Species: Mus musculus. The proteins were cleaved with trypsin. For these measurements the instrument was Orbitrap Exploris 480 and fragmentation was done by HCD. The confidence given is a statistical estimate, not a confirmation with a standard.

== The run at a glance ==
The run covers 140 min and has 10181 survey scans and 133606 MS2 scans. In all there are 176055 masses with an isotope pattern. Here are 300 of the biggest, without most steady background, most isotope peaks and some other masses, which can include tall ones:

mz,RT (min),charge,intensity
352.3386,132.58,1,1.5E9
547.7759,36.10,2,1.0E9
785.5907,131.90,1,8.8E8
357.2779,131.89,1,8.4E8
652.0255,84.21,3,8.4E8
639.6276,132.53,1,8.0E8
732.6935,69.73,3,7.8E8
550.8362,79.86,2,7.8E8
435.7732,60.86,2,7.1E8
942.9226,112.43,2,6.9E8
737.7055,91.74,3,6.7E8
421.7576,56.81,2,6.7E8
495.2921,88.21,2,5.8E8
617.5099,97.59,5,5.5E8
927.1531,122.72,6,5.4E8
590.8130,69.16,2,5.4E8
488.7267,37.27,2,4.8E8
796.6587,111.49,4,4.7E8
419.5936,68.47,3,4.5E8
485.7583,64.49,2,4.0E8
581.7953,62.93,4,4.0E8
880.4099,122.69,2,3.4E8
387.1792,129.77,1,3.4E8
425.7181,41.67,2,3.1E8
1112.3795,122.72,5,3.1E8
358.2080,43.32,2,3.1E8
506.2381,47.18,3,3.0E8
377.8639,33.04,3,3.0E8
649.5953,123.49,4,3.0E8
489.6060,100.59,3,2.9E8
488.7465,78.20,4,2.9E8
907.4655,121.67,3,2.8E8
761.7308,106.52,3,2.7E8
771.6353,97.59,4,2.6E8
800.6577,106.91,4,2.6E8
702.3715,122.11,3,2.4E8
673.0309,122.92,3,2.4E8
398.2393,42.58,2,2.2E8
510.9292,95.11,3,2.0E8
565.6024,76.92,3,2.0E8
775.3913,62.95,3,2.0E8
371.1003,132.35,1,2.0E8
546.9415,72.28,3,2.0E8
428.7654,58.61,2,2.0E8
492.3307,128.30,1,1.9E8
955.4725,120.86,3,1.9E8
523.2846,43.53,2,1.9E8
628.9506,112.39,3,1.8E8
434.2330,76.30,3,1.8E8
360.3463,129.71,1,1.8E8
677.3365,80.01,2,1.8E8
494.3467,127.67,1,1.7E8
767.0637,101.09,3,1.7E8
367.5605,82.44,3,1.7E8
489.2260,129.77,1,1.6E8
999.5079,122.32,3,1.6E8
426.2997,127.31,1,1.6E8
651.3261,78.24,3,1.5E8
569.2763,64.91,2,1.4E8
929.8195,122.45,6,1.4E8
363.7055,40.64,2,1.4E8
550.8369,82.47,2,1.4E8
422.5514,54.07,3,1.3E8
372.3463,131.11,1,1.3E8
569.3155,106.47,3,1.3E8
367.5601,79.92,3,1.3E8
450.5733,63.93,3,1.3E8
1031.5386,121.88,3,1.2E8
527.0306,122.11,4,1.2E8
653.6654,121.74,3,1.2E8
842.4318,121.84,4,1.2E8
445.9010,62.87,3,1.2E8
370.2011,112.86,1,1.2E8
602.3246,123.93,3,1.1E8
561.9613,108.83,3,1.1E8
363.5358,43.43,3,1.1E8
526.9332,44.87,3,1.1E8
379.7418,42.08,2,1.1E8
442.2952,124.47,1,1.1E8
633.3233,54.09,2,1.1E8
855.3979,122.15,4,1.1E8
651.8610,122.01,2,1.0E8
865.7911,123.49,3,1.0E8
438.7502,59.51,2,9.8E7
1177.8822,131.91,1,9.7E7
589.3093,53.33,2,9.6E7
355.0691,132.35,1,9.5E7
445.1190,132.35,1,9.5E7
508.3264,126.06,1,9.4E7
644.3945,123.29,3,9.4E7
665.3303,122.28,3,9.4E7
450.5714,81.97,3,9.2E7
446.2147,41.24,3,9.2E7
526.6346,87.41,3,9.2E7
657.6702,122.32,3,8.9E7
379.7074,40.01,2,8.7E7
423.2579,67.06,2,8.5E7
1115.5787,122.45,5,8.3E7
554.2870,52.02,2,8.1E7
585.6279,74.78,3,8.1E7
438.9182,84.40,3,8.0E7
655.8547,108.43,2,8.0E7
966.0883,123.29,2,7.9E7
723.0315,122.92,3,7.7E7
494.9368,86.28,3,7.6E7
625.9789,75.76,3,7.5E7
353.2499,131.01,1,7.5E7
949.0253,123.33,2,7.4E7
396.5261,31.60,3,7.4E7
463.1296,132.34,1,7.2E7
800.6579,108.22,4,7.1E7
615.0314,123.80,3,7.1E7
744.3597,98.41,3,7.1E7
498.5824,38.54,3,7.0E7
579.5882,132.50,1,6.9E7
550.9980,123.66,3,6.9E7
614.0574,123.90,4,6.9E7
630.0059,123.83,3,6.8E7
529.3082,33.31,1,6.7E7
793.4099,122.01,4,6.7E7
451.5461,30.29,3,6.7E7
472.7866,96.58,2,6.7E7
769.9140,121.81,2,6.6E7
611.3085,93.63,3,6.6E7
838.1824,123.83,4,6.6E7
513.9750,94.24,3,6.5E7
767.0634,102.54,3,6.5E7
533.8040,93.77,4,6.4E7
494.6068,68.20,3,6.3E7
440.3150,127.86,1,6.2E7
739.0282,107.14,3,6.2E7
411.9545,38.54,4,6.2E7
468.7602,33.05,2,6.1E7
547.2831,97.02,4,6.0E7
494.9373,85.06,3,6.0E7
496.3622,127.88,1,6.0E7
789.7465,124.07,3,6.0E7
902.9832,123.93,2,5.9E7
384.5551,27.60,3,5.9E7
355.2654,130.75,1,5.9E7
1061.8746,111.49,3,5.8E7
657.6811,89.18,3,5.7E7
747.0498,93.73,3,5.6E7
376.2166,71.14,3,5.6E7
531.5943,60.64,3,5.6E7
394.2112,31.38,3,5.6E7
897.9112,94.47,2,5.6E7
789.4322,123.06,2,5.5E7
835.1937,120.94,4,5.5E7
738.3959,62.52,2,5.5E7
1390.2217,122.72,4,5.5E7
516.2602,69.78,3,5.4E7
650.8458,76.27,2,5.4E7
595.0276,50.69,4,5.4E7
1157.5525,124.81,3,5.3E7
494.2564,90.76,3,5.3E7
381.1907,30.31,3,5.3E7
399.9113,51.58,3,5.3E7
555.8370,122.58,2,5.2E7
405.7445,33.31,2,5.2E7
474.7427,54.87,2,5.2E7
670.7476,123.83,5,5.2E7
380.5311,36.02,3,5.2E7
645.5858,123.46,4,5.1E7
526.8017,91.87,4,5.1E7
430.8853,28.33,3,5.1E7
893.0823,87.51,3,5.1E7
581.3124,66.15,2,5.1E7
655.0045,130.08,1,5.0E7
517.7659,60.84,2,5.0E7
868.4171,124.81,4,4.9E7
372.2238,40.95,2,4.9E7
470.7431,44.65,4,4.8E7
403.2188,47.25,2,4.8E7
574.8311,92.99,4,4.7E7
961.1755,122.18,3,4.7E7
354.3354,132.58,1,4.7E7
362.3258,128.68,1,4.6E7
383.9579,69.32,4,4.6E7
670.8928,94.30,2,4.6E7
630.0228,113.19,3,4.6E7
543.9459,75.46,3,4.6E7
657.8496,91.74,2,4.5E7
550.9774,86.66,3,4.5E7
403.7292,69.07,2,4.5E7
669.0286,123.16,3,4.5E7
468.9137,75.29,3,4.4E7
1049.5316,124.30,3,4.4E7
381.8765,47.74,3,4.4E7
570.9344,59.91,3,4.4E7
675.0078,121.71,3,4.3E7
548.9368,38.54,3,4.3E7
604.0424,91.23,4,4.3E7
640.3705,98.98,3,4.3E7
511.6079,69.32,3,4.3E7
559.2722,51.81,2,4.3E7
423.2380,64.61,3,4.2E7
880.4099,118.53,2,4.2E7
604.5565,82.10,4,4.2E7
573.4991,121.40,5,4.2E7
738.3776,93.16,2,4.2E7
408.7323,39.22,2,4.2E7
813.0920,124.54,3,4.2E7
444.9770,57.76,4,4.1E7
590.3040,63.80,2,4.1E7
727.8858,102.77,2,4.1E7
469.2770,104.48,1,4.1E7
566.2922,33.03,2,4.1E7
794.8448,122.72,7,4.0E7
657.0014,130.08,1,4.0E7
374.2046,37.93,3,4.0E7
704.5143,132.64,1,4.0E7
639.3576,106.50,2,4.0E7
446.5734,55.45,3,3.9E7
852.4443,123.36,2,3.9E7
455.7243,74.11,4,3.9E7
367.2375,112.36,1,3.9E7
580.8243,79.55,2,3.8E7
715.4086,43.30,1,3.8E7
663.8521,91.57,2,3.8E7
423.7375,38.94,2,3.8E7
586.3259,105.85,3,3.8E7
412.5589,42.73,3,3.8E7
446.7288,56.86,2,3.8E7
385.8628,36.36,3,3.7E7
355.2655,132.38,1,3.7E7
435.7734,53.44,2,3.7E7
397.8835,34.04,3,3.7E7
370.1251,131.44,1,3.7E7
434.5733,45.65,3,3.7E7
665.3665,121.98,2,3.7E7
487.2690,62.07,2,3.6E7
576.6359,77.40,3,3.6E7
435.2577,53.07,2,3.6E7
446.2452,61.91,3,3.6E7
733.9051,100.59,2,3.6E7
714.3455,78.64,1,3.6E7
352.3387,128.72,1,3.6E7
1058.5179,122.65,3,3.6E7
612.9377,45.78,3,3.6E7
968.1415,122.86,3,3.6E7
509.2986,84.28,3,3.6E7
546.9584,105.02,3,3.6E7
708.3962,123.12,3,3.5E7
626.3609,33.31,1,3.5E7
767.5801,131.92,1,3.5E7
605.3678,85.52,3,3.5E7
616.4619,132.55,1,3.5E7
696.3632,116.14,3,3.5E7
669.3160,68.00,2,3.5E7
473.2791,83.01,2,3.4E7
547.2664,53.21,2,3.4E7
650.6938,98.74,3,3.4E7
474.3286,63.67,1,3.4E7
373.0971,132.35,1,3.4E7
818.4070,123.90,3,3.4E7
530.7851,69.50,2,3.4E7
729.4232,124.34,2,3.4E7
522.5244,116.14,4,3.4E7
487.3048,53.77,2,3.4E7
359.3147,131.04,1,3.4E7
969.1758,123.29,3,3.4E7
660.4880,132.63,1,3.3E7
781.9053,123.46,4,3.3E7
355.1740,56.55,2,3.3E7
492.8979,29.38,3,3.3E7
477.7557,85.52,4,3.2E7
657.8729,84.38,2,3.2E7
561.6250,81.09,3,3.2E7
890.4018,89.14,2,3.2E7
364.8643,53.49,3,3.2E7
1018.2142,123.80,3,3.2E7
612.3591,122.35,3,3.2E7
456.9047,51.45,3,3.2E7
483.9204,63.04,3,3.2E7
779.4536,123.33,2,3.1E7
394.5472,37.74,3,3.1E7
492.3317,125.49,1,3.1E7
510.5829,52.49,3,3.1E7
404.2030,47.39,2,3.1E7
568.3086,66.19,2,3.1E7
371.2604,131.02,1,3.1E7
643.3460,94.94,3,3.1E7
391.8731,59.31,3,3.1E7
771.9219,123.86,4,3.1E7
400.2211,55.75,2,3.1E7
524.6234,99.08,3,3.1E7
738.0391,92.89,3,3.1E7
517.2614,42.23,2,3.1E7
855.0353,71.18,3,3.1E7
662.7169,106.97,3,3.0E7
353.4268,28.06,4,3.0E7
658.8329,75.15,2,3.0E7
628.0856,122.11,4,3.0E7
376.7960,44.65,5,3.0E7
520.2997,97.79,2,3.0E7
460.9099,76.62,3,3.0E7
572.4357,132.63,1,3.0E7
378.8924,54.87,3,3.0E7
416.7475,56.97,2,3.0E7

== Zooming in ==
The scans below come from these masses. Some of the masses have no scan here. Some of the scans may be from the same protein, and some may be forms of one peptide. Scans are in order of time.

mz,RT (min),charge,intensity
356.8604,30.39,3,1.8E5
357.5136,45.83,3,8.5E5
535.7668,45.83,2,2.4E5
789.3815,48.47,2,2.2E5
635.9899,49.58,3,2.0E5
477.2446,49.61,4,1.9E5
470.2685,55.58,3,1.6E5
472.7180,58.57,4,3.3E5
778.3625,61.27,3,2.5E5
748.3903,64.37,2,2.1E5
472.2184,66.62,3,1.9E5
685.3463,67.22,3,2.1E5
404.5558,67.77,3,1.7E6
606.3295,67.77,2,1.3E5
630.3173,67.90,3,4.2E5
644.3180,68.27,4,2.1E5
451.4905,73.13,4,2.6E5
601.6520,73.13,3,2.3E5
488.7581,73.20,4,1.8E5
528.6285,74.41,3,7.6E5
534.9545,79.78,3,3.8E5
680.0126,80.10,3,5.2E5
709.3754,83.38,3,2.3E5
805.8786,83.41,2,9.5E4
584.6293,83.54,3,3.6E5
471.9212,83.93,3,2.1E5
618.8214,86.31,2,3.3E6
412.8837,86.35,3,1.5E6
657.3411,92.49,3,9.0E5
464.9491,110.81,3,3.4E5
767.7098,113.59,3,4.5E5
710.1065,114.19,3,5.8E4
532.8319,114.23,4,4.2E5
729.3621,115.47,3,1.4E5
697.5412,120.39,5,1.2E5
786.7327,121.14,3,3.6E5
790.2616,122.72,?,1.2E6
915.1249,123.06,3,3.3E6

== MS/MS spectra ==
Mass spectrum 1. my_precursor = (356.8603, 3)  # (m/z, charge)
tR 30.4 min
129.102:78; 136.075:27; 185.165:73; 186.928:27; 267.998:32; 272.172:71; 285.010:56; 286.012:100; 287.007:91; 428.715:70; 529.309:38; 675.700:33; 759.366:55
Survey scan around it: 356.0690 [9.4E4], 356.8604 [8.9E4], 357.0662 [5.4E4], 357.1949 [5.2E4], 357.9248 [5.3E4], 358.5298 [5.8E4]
Interpretation: VLPDDKEPR
Confidence: 99%
Protein: Cytochrome P450 4F3 (Cyp4f3, Q99N16)
Marked peaks: {"a_2": 185.165, "y_2": 272.172, "y_7^2": 428.715, "y_4": 529.309, "y_6": 759.366}

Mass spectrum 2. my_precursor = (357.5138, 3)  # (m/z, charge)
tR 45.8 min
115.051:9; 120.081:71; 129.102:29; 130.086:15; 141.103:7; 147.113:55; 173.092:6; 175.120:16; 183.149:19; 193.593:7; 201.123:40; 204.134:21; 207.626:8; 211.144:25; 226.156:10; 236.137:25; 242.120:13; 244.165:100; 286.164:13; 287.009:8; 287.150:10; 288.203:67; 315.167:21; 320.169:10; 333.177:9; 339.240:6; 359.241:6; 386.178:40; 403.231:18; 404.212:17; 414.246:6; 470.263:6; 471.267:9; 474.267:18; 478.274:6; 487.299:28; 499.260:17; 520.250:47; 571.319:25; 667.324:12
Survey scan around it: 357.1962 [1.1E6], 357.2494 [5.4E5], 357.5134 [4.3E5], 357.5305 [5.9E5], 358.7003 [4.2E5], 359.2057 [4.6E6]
Interpretation: FRTDFAEGK
Confidence: 99%
Protein: DnaJ heat shock protein family (Hsp40) member C13 (Dnajc13, D4AFX7)
Marked peaks: {"imm F": 120.081, "y_1-H2O": 129.102, "y_1-NH3": 130.086, "y_1": 147.113, "y_2": 204.134, "b_2-H2O": 286.164, "b_2-NH3": 287.150, "y_3-H2O": 315.167, "y_3": 333.177, "y_4": 404.212, "b_4": 520.250, "b_5": 667.324}

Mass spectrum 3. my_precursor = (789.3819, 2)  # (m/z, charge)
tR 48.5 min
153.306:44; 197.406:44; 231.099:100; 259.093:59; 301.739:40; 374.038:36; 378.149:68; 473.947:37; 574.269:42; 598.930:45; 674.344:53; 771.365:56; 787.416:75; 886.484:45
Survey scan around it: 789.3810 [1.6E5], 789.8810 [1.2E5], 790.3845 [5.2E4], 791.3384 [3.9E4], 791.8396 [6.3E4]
Interpretation: SEKETVIVEGQTEE
Confidence: 90%
Protein: Neurofilament heavy polypeptide (Nefh, P19246)
Marked peaks: {"internal-ET": 231.099, "y_2-H2O": 259.093, "y_3": 378.149, "b_6": 674.344, "b_7": 787.416, "b_8": 886.484}

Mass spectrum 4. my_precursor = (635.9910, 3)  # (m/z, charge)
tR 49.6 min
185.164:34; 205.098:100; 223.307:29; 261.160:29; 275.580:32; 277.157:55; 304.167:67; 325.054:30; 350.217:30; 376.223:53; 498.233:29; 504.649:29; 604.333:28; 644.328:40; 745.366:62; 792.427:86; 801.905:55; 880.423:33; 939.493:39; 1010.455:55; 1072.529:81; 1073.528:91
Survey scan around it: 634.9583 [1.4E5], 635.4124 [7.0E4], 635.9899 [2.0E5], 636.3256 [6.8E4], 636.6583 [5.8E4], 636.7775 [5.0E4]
Interpretation: FGVLSDSKPEEVKNDNK
Confidence: 90%
Protein: Nuclear pore complex protein Nup153 (Nup153, E9Q3G8)
Marked peaks: {"b_2": 205.098, "y_2": 261.160, "b_3": 304.167, "y_11^2": 644.328, "y_13^2": 745.366, "y_14^2": 801.905, "b_16^2": 880.423, "y_9": 1072.529, "y_9+i": 1073.528}

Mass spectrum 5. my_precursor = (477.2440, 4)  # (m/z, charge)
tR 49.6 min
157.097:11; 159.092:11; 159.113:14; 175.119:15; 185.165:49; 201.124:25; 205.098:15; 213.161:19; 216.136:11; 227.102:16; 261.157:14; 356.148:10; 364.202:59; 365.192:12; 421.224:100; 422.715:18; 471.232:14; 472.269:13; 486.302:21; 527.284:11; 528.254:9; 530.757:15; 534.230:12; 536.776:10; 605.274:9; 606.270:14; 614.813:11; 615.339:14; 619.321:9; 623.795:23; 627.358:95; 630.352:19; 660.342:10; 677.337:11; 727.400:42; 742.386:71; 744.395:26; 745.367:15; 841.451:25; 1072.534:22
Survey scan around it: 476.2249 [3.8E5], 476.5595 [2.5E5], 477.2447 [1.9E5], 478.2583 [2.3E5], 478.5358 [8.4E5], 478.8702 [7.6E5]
The same neutral mass as scan 4, in a different charge state and at about the same time. Shared peaks include that scan's b_2, y_2, y_9 and y_13^2.
Interpretation: FGVLSDSKPEEVKNDNK
Confidence: 90%
Protein: Nuclear pore complex protein Nup153 (Nup153, E9Q3G8)
Marked peaks: {"b_2": 205.098, "y_2": 261.157, "y_9-NH3^2": 528.254, "y_9^2": 536.776, "b_6": 619.321, "y_13^2": 745.367, "y_9": 1072.534}

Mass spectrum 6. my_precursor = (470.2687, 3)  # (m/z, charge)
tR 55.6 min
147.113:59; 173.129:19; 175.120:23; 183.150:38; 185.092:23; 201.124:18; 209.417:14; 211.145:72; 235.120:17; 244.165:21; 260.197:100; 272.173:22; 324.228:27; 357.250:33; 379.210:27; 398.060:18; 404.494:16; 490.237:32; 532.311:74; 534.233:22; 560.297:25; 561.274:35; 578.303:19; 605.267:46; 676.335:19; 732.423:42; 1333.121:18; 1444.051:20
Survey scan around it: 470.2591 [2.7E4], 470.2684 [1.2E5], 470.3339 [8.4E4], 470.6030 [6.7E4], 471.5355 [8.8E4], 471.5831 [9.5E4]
Interpretation: QLHQAVSIGQSLK
Confidence: 99%
Protein: Dystonin (Dst, S4R1P5)
Marked peaks: {"y_1": 147.113, "internal-SI-CO": 173.129, "internal-SI": 201.124, "y_2": 260.197, "b_3": 379.210, "b_4-NH3": 490.237, "y_5": 532.311, "b_5-H2O": 560.297, "b_5-NH3": 561.274, "b_5": 578.303, "y_7": 732.423}

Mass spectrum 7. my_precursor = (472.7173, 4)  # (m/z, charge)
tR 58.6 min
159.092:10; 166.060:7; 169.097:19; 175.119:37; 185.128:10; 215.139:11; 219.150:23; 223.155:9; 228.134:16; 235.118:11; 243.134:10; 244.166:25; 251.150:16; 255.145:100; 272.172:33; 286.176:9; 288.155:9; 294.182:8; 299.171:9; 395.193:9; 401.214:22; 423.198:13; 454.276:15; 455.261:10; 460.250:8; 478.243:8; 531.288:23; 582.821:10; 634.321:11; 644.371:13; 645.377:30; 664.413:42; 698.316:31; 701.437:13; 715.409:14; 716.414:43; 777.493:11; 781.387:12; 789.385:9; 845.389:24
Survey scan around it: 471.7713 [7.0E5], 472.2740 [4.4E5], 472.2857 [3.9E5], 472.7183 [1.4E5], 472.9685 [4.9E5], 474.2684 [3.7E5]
Interpretation: ESEKEWYFGNADKER
Confidence: 60%
Protein: DnaJ heat shock protein family (Hsp40) member C13 (Dnajc13, D4AFX7), if the peptide is right
Marked peaks: {"imm W": 159.092, "y_1": 175.119, "y_7^2": 395.193, "y_7": 789.385}
Further peaks fit a co-eluting peptide: GAVAIADAVR, 2+, precursor 471.77. Ions: b_3 228.134, b_4 299.171, y_4 460.250, y_5 531.288, y_6 644.371, y_7 715.409

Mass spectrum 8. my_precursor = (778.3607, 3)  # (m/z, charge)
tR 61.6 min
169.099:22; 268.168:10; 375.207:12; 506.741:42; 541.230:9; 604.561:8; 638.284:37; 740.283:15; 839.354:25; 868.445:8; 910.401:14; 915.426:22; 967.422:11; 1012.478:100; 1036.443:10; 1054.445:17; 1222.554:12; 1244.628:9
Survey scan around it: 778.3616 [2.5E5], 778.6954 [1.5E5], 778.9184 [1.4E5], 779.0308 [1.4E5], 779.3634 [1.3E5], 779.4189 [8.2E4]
Interpretation: SHVEDGDVAGSPAVPPAEQDPMK
Confidence: 90%
Protein: Ribosome-binding protein 1 (Rrbp1, Q99PL5)
Marked peaks: {"internal-PA": 169.099, "internal-PAV": 268.168, "y_3": 375.207, "y_9^2": 506.741, "internal-PAEQD": 541.230, "internal-PPAEQD": 638.284, "b_7": 740.283, "b_8": 839.354, "b_9": 910.401, "y_8": 915.426, "b_10": 967.422, "y_9": 1012.478, "b_11-H2O": 1036.443, "b_11": 1054.445, "b_13": 1222.554}

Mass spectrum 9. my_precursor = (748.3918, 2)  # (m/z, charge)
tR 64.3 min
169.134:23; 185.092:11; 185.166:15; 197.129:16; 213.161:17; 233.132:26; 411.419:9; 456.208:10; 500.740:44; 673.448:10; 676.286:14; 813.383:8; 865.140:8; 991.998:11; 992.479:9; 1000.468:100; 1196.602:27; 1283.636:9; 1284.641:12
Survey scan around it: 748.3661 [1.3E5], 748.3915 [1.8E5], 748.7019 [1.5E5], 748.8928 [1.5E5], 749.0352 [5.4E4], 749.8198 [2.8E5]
Interpretation: VLSPVPVQDSPSDR
Confidence: 90%
Protein: Isoform 2 of Periaxin (Prx, O55103-2)
Marked peaks: {"internal-PV-CO": 169.134, "internal-SP": 185.092, "a_2": 185.166, "internal-PV": 197.129, "b_2": 213.161, "y_9^2": 500.740, "y_6": 676.286, "y_9": 1000.468, "y_11": 1196.602, "y_12": 1283.636, "y_12+i": 1284.641}

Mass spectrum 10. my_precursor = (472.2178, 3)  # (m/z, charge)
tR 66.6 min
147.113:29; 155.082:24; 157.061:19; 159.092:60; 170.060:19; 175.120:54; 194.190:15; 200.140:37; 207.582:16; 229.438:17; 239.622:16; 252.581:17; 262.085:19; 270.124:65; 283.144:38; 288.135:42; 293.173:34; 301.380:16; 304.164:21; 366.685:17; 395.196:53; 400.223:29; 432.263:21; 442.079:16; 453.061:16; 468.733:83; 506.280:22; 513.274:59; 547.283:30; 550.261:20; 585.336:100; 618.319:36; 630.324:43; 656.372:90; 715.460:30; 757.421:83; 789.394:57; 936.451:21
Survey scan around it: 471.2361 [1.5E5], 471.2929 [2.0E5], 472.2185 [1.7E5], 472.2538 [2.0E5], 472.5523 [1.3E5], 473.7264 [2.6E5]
Interpretation: EWYFGNADKER
Confidence: 99%
Protein: DnaJ heat shock protein family (Hsp40) member C13 (Dnajc13, D4AFX7)
Marked peaks: {"imm W": 159.092, "y_1": 175.120, "a_2": 288.135, "y_2": 304.164, "y_6^2": 366.685, "y_7^2": 395.196, "y_3": 432.263, "y_8^2": 468.733, "y_4": 547.283, "y_9^2": 550.261, "y_5": 618.319, "y_7": 789.394, "y_8": 936.451}

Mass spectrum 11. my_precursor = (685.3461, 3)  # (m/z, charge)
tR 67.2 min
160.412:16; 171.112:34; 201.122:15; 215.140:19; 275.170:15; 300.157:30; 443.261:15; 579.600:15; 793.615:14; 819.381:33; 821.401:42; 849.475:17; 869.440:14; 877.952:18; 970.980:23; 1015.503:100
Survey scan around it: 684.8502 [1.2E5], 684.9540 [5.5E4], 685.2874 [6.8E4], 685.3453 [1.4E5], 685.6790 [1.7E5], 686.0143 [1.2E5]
Interpretation: LGELTM(+15.99)QLHPVSDSSPAGAK
Confidence: 90%
Protein: BPTF-associated chromatin complex component 1 (Bacc1, Q9DCT6)
Marked peaks: {"b_2": 171.112, "y_2-NH3": 201.122, "internal-LT": 215.140, "y_3": 275.170, "b_3": 300.157, "y_5": 443.261, "y_9": 819.381, "y_16^2": 821.401, "y_17-NH3^2": 869.440, "y_17^2": 877.952, "y_19^2": 970.980, "y_11": 1015.503}

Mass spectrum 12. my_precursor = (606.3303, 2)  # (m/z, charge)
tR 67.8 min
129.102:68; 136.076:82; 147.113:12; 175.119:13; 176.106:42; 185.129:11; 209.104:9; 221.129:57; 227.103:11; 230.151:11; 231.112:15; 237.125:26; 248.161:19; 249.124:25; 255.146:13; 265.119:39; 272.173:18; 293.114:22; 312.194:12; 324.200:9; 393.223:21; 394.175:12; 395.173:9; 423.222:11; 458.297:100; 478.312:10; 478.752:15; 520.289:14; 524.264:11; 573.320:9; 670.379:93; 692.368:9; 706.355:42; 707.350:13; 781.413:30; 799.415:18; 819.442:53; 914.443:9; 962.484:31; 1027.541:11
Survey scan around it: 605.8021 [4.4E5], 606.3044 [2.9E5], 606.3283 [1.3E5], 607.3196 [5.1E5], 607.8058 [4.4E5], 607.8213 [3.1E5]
Interpretation: IAAHLADFTPR
Confidence: 99%
Protein: DnaJ heat shock protein family (Hsp40) member C13 (Dnajc13, D4AFX7)
Marked peaks: {"y_1": 175.119, "b_2": 185.129, "y_2-NH3": 255.146, "y_2": 272.173, "b_4": 393.223, "y_8^2": 478.752, "y_4": 520.289, "b_7": 692.368, "y_6": 706.355, "y_7": 819.442, "y_9": 1027.541}

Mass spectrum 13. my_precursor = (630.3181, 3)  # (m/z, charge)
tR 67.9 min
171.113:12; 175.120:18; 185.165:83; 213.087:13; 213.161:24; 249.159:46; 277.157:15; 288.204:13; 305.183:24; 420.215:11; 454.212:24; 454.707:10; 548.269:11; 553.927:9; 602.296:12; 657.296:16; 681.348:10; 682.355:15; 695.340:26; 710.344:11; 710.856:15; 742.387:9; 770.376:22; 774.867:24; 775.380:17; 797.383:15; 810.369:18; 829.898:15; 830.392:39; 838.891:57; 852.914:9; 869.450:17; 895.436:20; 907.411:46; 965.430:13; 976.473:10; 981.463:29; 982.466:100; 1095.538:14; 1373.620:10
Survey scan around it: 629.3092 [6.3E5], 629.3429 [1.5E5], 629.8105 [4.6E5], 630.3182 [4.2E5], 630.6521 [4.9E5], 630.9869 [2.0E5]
Interpretation: VIQEGRGELPDFQDGTK
Confidence: 99%
Protein: AH receptor-interacting protein (Aip, O08915)
Marked peaks: {"a_2": 185.165, "internal-PD": 213.087, "b_2": 213.161, "y_3": 305.183, "y_4": 420.215, "y_8^2": 454.212, "y_5": 548.269, "y_6": 695.340, "y_13^2": 710.344, "y_14^2": 774.867, "y_7": 810.369, "y_15-H2O^2": 829.898, "y_15-NH3^2": 830.392, "y_15^2": 838.891, "b_8": 869.450, "y_16^2": 895.436, "y_8": 907.411}

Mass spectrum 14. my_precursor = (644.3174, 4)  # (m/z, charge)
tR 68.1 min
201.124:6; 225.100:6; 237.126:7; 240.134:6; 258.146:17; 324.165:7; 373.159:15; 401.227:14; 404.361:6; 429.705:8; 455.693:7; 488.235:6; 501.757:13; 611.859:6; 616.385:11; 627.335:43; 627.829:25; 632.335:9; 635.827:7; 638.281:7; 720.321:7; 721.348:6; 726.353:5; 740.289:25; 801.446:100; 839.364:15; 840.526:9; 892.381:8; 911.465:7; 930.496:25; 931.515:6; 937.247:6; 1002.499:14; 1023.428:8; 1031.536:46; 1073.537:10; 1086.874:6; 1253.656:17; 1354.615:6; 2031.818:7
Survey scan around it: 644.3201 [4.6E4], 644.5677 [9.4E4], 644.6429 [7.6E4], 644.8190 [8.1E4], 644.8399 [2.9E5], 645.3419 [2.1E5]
Compared with scan 8, the neutral mass is about 241.18 Da heavier. The peaks in common include scan 8's b_7 and b_8. Shifted by that mass, divided by the ion's charge: that scan's y_3 to 616.385 (y_5 here), y_9 to 1253.656 (y_11 here), y_9^2 to 627.335 (y_11^2 here).
Interpretation: SHVEDGDVAGSPAVPPAEQDPMKLK
Confidence: 90%
Protein: Ribosome-binding protein 1 (Rrbp1, Q99PL5)
Marked peaks: {"b_2": 225.100, "b_3": 324.165, "b_9^2": 455.693, "y_5": 616.385, "y_11^2": 627.335, "internal-PPAEQD": 638.281, "b_7": 740.289, "b_8": 839.364, "b_9-H2O": 892.381, "y_11": 1253.656}
Further peaks fit a co-eluting peptide: TGVTEPTSDILR, 2+, precursor 644.84. Ions: b_3 258.146, b_5 488.235, y_7 801.446, y_8 930.496, y_9 1031.536

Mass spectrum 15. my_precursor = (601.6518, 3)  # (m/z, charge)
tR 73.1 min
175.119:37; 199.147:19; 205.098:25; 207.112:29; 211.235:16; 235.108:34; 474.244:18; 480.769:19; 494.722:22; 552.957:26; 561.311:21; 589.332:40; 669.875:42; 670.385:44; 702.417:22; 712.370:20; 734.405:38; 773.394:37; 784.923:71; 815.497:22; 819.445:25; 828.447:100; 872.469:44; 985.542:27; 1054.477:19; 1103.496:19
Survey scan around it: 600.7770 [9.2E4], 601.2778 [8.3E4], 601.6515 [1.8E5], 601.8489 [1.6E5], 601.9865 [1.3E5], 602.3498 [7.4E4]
Interpretation: FSTEHRTELLTEALR
Confidence: 99%
Protein: DnaJ heat shock protein family (Hsp40) member C13 (Dnajc13, D4AFX7)
Marked peaks: {"y_1": 175.119, "a_2": 207.112, "b_2": 235.108, "b_8^2": 494.722, "y_5": 589.332, "y_11^2": 669.875, "y_6": 702.417, "y_12^2": 734.405, "y_13^2": 784.923, "y_7": 815.497, "y_14-H2O^2": 819.445, "y_14^2": 828.447}

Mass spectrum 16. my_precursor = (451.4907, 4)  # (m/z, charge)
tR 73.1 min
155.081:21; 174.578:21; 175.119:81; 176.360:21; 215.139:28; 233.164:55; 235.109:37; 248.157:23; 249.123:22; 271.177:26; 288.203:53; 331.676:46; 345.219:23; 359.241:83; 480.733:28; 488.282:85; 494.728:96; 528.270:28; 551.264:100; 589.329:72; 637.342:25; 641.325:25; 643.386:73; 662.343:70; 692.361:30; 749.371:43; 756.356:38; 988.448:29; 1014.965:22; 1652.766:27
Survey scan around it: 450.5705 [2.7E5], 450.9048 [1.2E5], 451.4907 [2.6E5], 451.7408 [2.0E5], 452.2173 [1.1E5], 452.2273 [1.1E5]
The same neutral mass as scan 15, in a different charge state and at about the same time. Shared peaks include that scan's b_2, b_8^2, y_1 and y_5.
Interpretation: FSTEHRTELLTEALR
Confidence: 99%
Protein: DnaJ heat shock protein family (Hsp40) member C13 (Dnajc13, D4AFX7)
Marked peaks: {"y_1": 175.119, "internal-LT": 215.139, "b_2": 235.109, "y_2-NH3": 271.177, "y_2": 288.203, "y_3": 359.241, "y_4": 488.282, "b_8^2": 494.728, "b_9^2": 551.264, "y_5": 589.329, "b_13-H2O^2": 749.371, "b_8": 988.448}

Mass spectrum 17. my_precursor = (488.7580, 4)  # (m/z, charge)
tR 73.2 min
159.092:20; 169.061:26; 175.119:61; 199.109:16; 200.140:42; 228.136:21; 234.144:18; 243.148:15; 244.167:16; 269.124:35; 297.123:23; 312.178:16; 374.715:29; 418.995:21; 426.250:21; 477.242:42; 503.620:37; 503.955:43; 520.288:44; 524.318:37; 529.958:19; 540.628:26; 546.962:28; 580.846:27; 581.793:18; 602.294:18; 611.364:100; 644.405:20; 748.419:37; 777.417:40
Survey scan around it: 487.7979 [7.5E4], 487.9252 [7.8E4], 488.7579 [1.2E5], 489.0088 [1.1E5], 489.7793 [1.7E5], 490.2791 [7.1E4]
Interpretation: EGGAEGGPHLSVLHSVLHR
Confidence: 90%
Protein: Integrator complex subunit 5 (Ints5, Q8CHT3)
Marked peaks: {"b_2-H2O": 169.061, "y_1": 175.119, "b_4-H2O": 297.123, "y_2": 312.178, "y_6^2": 374.715, "y_14^3": 503.620, "y_14^3+i": 503.955, "y_10^2": 580.846, "y_5": 611.364, "y_6": 748.419}

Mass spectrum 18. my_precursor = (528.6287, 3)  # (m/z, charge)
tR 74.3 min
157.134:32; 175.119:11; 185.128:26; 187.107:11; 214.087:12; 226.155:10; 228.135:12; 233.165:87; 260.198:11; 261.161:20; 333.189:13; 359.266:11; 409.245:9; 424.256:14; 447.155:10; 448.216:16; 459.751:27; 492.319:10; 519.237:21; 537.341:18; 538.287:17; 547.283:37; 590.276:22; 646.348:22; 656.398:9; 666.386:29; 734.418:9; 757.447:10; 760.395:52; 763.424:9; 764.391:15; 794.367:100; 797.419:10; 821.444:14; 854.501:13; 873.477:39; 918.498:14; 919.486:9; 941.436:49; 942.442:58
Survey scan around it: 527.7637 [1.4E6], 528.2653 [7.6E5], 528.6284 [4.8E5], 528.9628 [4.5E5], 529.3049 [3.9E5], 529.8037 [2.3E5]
Interpretation: KPPTLEPSM(+15.99)DIVLK
Confidence: 99%
Protein: Ribosome-binding protein 1 (Rrbp1, Q99PL5)
Marked peaks: {"b_2": 226.155, "y_2": 260.198, "y_3": 359.266, "b_4": 424.256, "y_8^2": 459.751, "b_5": 537.341, "b_6": 666.386, "y_6": 734.418, "y_7-CH4SO": 757.447, "y_7": 821.444, "y_8-CH4SO": 854.501, "y_8": 918.498}
Further peaks fit a co-eluting peptide: ALLNVVDSAR, 2+, precursor 529.30. Ions: y_1 175.119, b_2 185.128, y_3 333.189, y_4 448.216, y_5 547.283, y_7 760.395, y_8 873.477

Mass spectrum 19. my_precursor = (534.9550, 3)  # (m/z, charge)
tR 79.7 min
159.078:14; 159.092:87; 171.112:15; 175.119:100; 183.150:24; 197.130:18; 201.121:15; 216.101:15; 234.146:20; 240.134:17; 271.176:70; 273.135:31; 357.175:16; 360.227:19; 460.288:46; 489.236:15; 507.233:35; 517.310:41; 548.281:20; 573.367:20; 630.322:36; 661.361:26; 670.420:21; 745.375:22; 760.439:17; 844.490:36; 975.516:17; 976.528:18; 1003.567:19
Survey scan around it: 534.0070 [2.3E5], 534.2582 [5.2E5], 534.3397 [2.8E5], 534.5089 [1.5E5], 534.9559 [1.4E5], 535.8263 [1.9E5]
Interpretation: LDNEKEGFPITAIR
Confidence: 90%
Protein: Cyclin-dependent kinase 12 (Cdk12, Q14AX6) (or a close relative)
Marked peaks: {"y_1": 175.119, "a_2": 201.121, "y_2-NH3": 271.176, "y_4": 460.288, "b_9-NH3^2": 507.233, "y_5": 573.367, "y_6": 670.420, "y_13^2": 745.375, "y_9": 1003.567}

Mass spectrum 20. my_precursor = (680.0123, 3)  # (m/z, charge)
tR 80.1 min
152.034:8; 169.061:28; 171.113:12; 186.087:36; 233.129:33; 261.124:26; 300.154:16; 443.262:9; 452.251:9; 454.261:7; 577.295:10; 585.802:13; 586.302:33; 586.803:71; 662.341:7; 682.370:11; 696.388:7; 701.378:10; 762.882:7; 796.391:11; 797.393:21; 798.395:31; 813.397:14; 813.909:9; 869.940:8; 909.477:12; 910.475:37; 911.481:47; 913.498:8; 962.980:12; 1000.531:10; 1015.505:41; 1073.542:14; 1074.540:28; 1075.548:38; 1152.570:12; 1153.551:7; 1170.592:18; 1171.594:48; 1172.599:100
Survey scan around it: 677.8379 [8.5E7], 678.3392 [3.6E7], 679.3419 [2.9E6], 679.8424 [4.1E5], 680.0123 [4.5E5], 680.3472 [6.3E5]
Relative to scan 11, the neutral mass is about 16.00 Da lighter. The peaks in common include scan 11's b_2, b_3, y_5 and y_11. Moved by the same mass, divided by the ion's charge: scan 11's y_16^2 to 813.397, y_17^2 to 869.940, y_19^2 to 962.980.
Interpretation: LGELTMQLHPVSDSSPAGAK
Confidence: 90%
Protein: BPTF-associated chromatin complex component 1 (Bacc1, Q9DCT6)
Marked peaks: {"b_2": 171.113, "b_3": 300.154, "y_5": 443.262, "y_15^2": 762.882, "b_15^2": 798.395, "y_16^2": 813.397, "y_17^2": 869.940, "y_19^2": 962.980, "y_11": 1015.505, "y_12": 1152.570}

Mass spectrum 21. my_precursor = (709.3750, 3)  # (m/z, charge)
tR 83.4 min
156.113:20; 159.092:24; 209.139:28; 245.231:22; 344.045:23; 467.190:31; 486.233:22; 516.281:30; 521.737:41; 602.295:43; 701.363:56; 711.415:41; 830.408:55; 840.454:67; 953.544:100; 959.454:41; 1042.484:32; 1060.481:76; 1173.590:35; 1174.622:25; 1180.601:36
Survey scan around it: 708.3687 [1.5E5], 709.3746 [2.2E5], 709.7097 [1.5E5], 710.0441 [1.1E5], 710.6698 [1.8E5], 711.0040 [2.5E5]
Interpretation: RTGETGVEETILEGHLGVTK
Confidence: 90%
Protein: Ubiquitin carboxyl-terminal hydrolase 9X (Usp9x, P70398)
Marked peaks: {"b_10-H2O^2": 521.737, "b_6": 602.295, "b_7": 701.363, "y_7": 711.415, "b_8": 830.408, "y_8": 840.454, "y_9": 953.544, "b_9": 959.454, "b_10-H2O": 1042.484, "b_10": 1060.481, "b_11": 1173.590}

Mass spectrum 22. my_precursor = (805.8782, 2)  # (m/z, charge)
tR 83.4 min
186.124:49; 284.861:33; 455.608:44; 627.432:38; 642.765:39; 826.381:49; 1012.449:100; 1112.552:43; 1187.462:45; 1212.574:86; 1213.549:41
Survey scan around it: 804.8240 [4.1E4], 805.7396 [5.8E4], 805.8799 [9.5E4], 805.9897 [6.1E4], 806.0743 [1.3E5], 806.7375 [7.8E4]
Interpretation: ANGGVTVADMDYIER
Confidence: 60%
Protein: Ubiquitin-like modifier-activating enzyme 7 (Uba7, Q9DBK7), if the peptide is right
Marked peaks: {"y_6": 826.381, "y_8": 1012.449, "y_10": 1212.574}

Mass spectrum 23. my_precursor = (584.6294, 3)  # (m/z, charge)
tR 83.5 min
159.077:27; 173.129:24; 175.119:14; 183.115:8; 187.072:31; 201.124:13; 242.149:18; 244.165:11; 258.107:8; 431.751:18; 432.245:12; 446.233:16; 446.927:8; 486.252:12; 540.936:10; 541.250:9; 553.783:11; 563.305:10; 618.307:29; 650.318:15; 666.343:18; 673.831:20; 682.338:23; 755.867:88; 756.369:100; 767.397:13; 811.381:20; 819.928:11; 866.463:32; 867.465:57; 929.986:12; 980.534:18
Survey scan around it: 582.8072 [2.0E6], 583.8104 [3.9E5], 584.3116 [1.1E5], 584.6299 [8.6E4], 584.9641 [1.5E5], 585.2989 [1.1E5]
Interpretation: LQFQEEDFIRPSSR
Confidence: 99%
Protein: a variant or close relative of Protein-tyrosine kinase 2-beta (Ptk2b, Q9QVP9)
Marked peaks: {"y_1": 175.119, "b_2": 242.149, "y_7^2": 431.751, "y_4": 446.233, "y_9^2": 553.783, "y_10^2": 618.307, "y_11-NH3^2": 673.831, "y_11^2": 682.338, "y_12^2": 755.867, "y_12^2+i": 756.369, "y_13-NH3^2": 811.381}

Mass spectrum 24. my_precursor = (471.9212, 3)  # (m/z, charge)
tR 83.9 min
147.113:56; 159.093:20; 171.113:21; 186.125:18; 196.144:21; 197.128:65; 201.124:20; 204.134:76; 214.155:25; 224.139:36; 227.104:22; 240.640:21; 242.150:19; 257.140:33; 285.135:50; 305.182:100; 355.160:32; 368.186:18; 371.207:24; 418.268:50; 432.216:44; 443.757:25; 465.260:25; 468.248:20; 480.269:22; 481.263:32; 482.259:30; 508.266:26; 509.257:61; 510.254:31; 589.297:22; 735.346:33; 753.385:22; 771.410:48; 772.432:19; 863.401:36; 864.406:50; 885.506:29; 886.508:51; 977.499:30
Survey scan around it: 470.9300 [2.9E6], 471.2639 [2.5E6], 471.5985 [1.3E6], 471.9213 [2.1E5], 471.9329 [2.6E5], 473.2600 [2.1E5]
Interpretation: FADLAASHLEALR
Confidence: 60%
Protein: Tumor suppressor candidate gene 1 protein homolog (Tusc1, Q673H1), if the peptide is right
Marked peaks: {"b_6": 589.297}

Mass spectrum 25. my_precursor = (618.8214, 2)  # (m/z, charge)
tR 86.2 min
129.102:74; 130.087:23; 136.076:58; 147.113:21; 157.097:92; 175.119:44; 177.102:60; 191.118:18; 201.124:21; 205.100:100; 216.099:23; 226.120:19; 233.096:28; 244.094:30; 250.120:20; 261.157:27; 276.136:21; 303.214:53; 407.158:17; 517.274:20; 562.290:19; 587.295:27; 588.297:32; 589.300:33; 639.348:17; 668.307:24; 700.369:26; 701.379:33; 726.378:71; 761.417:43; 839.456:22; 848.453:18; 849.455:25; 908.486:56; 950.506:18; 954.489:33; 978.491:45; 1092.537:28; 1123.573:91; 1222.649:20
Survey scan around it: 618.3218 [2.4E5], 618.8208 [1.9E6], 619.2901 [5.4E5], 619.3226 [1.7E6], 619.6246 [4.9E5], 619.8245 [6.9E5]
Interpretation: LSSTATKMNQR
Confidence: 90%
Protein: RIKEN cDNA 4930480E11 gene (4930480E11Rik, Q0VG34)
Marked peaks: {"y_1": 175.119, "b_2": 201.124, "y_10^2": 562.290, "y_7": 848.453, "y_10": 1123.573}

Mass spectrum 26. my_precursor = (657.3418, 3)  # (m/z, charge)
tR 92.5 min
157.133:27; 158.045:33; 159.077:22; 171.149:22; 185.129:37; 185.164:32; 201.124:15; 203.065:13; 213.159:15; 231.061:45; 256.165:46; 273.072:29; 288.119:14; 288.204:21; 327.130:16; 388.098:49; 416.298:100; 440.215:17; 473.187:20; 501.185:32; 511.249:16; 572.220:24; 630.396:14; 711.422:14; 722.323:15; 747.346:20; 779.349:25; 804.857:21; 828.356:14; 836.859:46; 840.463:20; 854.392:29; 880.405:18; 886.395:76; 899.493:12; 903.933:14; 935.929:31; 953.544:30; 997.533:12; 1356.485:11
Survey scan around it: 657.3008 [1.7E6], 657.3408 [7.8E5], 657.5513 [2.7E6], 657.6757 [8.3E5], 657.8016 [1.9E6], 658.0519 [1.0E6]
Compared with scan 21, this peptide measures about 156.10 Da lighter. The peaks in common include that scan's y_7, y_8 and y_9.
Interpretation: TGETGVEETILEGHLGVTK
Confidence: 90%
Protein: Ubiquitin carboxyl-terminal hydrolase 9X (Usp9x, P70398)
Marked peaks: {"b_2": 159.077, "b_3": 288.119, "y_7": 711.422, "y_8": 840.463, "y_9": 953.544}

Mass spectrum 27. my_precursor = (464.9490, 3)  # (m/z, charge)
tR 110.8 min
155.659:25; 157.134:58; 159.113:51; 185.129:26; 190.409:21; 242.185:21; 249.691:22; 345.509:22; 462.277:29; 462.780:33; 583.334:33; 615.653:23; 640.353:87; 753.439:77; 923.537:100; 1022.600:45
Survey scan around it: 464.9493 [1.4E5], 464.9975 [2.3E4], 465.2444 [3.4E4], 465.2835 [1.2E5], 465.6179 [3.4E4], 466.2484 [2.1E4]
Interpretation: IASVVGILGHLASR
Confidence: 90%
Protein: Integrator complex subunit 5 (Ints5, Q8CHT3)
Marked peaks: {"a_2": 157.134, "b_2": 185.129, "y_9^2": 462.277, "y_9^2+i": 462.780, "y_5": 583.334, "y_6": 640.353, "y_7": 753.439, "y_9": 923.537}

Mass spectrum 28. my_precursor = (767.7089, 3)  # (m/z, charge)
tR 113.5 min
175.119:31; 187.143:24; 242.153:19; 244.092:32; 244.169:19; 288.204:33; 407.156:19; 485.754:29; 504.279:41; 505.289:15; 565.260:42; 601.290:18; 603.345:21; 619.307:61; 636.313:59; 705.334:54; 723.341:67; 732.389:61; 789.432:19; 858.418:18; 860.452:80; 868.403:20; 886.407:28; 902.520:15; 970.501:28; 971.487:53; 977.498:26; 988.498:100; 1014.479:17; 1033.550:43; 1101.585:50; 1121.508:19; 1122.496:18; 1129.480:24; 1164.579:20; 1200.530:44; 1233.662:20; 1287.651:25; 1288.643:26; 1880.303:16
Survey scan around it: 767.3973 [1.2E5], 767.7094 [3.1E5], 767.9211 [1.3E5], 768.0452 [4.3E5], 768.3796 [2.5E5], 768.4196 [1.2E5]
Interpretation: HQADIASYQDAIQQLDSELR
Confidence: 99%
Protein: Neurofilament heavy polypeptide (Nefh, P19246)
Marked peaks: {"y_1": 175.119, "internal-IQ": 242.153, "internal-QD": 244.092, "y_2": 288.204, "internal-YQD": 407.156, "y_8-H2O^2": 485.754, "y_4": 504.279, "b_10^2": 565.260, "y_5-H2O": 601.290, "y_5": 619.307, "b_6": 636.313, "b_7-H2O": 705.334, "b_7": 723.341, "y_6": 732.389, "a_8": 858.418, "y_7": 860.452, "b_8-H2O": 868.403, "b_8": 886.407, "y_8-H2O": 970.501, "y_8-NH3": 971.487, "y_8": 988.498, "b_9": 1014.479, "y_9": 1101.585, "b_10": 1129.480, "b_11": 1200.530, "y_11": 1287.651, "y_11+i": 1288.643}
Further peaks fit a co-eluting peptide: LTSTVMLWLQTNK, 2+, precursor 767.92. Ions: y_5 603.345, y_6 789.432, y_8 1033.550, y_10 1233.662

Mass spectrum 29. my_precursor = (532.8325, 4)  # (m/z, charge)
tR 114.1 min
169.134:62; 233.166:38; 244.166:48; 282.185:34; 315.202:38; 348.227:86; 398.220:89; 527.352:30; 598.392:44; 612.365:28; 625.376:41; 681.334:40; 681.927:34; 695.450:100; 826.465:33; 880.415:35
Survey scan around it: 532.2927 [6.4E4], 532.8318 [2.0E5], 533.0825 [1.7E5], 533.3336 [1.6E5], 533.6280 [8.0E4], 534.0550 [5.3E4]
Interpretation: IFHPAFIKPVVLAPALVAPK
Confidence: 90%
Protein: Cytochrome P450 4F3 (Cyp4f3, Q99N16)
Marked peaks: {"a_2": 233.166, "y_2": 244.166, "y_3": 315.202, "y_7^2": 348.227, "b_3": 398.220, "y_5": 527.352, "y_6": 598.392, "b_11^2": 625.376, "b_12^2": 681.927, "y_7": 695.450, "b_7": 826.465}

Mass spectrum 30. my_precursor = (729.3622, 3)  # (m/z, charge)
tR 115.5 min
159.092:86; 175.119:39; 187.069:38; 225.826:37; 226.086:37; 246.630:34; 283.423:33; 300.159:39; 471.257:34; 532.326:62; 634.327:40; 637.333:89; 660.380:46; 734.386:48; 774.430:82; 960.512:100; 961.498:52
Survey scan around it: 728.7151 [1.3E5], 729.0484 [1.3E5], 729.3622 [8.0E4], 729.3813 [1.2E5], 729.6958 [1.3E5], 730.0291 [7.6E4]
Interpretation: HTLVADPYEEAWNQMLLR
Confidence: 90%
Protein: Sodium/hydrogen exchanger 1 (Slc9a1, Q61165)
Marked peaks: {"imm W": 159.092, "y_1": 175.119, "y_4": 532.326, "b_6": 637.333, "y_5": 660.380, "b_7": 734.386, "y_6": 774.430, "y_7": 960.512}

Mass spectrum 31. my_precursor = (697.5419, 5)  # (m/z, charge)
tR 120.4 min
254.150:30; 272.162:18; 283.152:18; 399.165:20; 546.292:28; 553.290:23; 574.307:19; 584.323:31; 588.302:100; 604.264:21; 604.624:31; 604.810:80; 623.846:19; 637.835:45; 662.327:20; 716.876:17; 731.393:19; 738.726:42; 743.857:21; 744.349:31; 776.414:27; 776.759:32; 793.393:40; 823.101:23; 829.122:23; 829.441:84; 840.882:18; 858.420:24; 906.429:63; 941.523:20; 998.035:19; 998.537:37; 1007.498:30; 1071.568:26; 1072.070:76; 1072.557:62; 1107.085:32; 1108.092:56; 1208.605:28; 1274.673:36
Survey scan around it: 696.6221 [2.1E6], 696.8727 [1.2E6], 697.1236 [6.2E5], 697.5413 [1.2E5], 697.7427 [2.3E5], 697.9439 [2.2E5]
Interpretation: ISIFGTHHNPAVWPDPEVYDPFRFDADNVK
Confidence: 90%
Protein: Cytochrome P450 4F3 (Cyp4f3, Q99N16)
Marked peaks: {"internal-WPD": 399.165, "y_5": 546.292, "b_11^2": 588.302, "internal-PEVYD": 604.264, "y_15^3": 604.624, "y_10^2": 604.810, "b_12^2": 637.835, "y_11^2": 662.327, "y_12^2": 743.857, "y_13^2": 793.393, "y_15^2": 906.429, "b_9": 1007.498, "y_10": 1208.605, "b_12": 1274.673}

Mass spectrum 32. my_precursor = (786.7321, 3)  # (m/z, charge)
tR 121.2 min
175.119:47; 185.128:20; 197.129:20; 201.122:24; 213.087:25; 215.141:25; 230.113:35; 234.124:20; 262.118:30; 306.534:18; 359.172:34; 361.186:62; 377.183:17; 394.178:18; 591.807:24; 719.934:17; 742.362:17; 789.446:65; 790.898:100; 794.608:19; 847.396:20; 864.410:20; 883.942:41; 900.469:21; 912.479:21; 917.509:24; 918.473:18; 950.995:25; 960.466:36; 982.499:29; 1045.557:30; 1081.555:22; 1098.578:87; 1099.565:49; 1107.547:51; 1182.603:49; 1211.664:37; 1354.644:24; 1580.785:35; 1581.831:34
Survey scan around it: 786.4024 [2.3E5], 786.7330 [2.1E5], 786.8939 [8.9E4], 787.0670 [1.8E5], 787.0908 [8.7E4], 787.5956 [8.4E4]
Interpretation: QTFITWPDSVHQQPLFWAR at M+1
Confidence: 99%
Protein: Toll-like receptor 13 (Tlr13, Q6R5N8)
Marked peaks: {"y_1": 175.119, "internal-IT-H2O": 197.129, "b_2-NH3": 213.087, "internal-IT": 215.141, "b_2": 230.113, "b_3-H2O": 359.172, "b_3": 377.183, "y_9^2": 591.807, "y_12^2": 742.362, "y_6": 789.446, "y_13^2": 790.898, "y_14^2": 883.942, "y_7-NH3": 900.469, "y_7": 917.509, "y_16-NH3^2": 982.499, "y_8": 1045.557, "y_9": 1182.603, "y_13": 1580.785}

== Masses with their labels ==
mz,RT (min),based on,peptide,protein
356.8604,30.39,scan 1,VLPDDKEPR,Cyp4f3
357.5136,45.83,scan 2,FRTDFAEGK,Dnajc13
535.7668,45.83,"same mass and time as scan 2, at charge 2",FRTDFAEGK,Dnajc13
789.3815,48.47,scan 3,SEKETVIVEGQTEE,Nefh
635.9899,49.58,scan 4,FGVLSDSKPEEVKNDNK,Nup153
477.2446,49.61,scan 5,FGVLSDSKPEEVKNDNK,Nup153
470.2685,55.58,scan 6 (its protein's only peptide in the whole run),QLHQAVSIGQSLK,Dst (rests on one peptide)
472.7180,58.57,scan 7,ESEKEWYFGNADKER (uncertain),"Dnajc13, if the peptide is right"
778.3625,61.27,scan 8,SHVEDGDVAGSPAVPPAEQDPMK,Rrbp1
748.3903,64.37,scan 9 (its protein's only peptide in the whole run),VLSPVPVQDSPSDR,Prx (rests on one peptide)
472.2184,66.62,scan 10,EWYFGNADKER,Dnajc13
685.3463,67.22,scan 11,LGELTM(+15.99)QLHPVSDSSPAGAK,Bacc1
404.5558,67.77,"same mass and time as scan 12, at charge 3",IAAHLADFTPR,Dnajc13
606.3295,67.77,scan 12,IAAHLADFTPR,Dnajc13
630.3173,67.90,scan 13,VIQEGRGELPDFQDGTK,Aip
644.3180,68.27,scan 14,SHVEDGDVAGSPAVPPAEQDPMKLK,Rrbp1
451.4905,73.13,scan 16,FSTEHRTELLTEALR,Dnajc13
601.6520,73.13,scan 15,FSTEHRTELLTEALR,Dnajc13
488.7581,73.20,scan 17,EGGAEGGPHLSVLHSVLHR,Ints5
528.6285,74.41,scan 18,KPPTLEPSM(+15.99)DIVLK,Rrbp1
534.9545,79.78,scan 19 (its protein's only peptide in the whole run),LDNEKEGFPITAIR,Cdk12 (or a close relative) (rests on one peptide)
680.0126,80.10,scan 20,LGELTMQLHPVSDSSPAGAK,Bacc1
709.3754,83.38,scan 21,RTGETGVEETILEGHLGVTK,Usp9x
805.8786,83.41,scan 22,ANGGVTVADMDYIER (uncertain),"Uba7, if the peptide is right"
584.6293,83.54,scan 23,LQFQEEDFIRPSSR,a variant or close relative of Ptk2b
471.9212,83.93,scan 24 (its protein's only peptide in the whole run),FADLAASHLEALR (uncertain),"Tusc1, if the peptide is right (rests on one peptide)"
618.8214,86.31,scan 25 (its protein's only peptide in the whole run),LSSTATKMNQR,RIKEN cDNA 4930480E11 gene (Q0VG34) (rests on one peptide)
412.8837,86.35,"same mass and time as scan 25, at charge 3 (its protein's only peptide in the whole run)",LSSTATKMNQR,RIKEN cDNA 4930480E11 gene (Q0VG34) (rests on one peptide)
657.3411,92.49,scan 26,TGETGVEETILEGHLGVTK,Usp9x
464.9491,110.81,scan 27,IASVVGILGHLASR,Ints5
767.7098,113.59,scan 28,HQADIASYQDAIQQLDSELR,Nefh
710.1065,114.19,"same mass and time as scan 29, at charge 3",IFHPAFIKPVVLAPALVAPK,Cyp4f3
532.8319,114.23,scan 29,IFHPAFIKPVVLAPALVAPK,Cyp4f3
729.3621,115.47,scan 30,HTLVADPYEEAWNQMLLR,Slc9a1
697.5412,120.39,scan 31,ISIFGTHHNPAVWPDPEVYDPFRFDADNVK,Cyp4f3
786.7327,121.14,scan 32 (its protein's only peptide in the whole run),QTFITWPDSVHQQPLFWAR at M+1,Tlr13 (rests on one peptide)
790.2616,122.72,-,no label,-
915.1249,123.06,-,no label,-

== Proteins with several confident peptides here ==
- Scans 1, 29 and 31: 3 peptides of Cytochrome P450 4F3 (Cyp4f3, Q99N16). These scans cover residues 101-120, 422-451 and 491-499 of its 524 residues.
- Scans 2, 10, 12, 15 and 16: 4 peptides of DnaJ heat shock protein family (Hsp40) member C13 (Dnajc13, D4AFX7). These scans cover residues 85-108, 980-990 and 1220-1230 of its 2248 residues. Scan 7 may belong here too.
- Scans 3 and 28: 2 peptides of Neurofilament heavy polypeptide (Nefh, P19246). These scans cover residues 351-370 and 448-461 of its 1090 residues.
- Scans 8, 14 and 18: 3 peptides of Ribosome-binding protein 1 (Rrbp1, Q99PL5). These scans cover residues 1299-1312 and 1462-1486 of its 1605 residues.
- Scans 17 and 27: 2 peptides of Integrator complex subunit 5 (Ints5, Q8CHT3). These scans cover residues 290-303 and 975-993 of its 1018 residues.
- Scans 21 and 26: 2 peptides of Ubiquitin carboxyl-terminal hydrolase 9X (Usp9x, P70398). These scans cover residues 1416-1435 of its 2559 residues.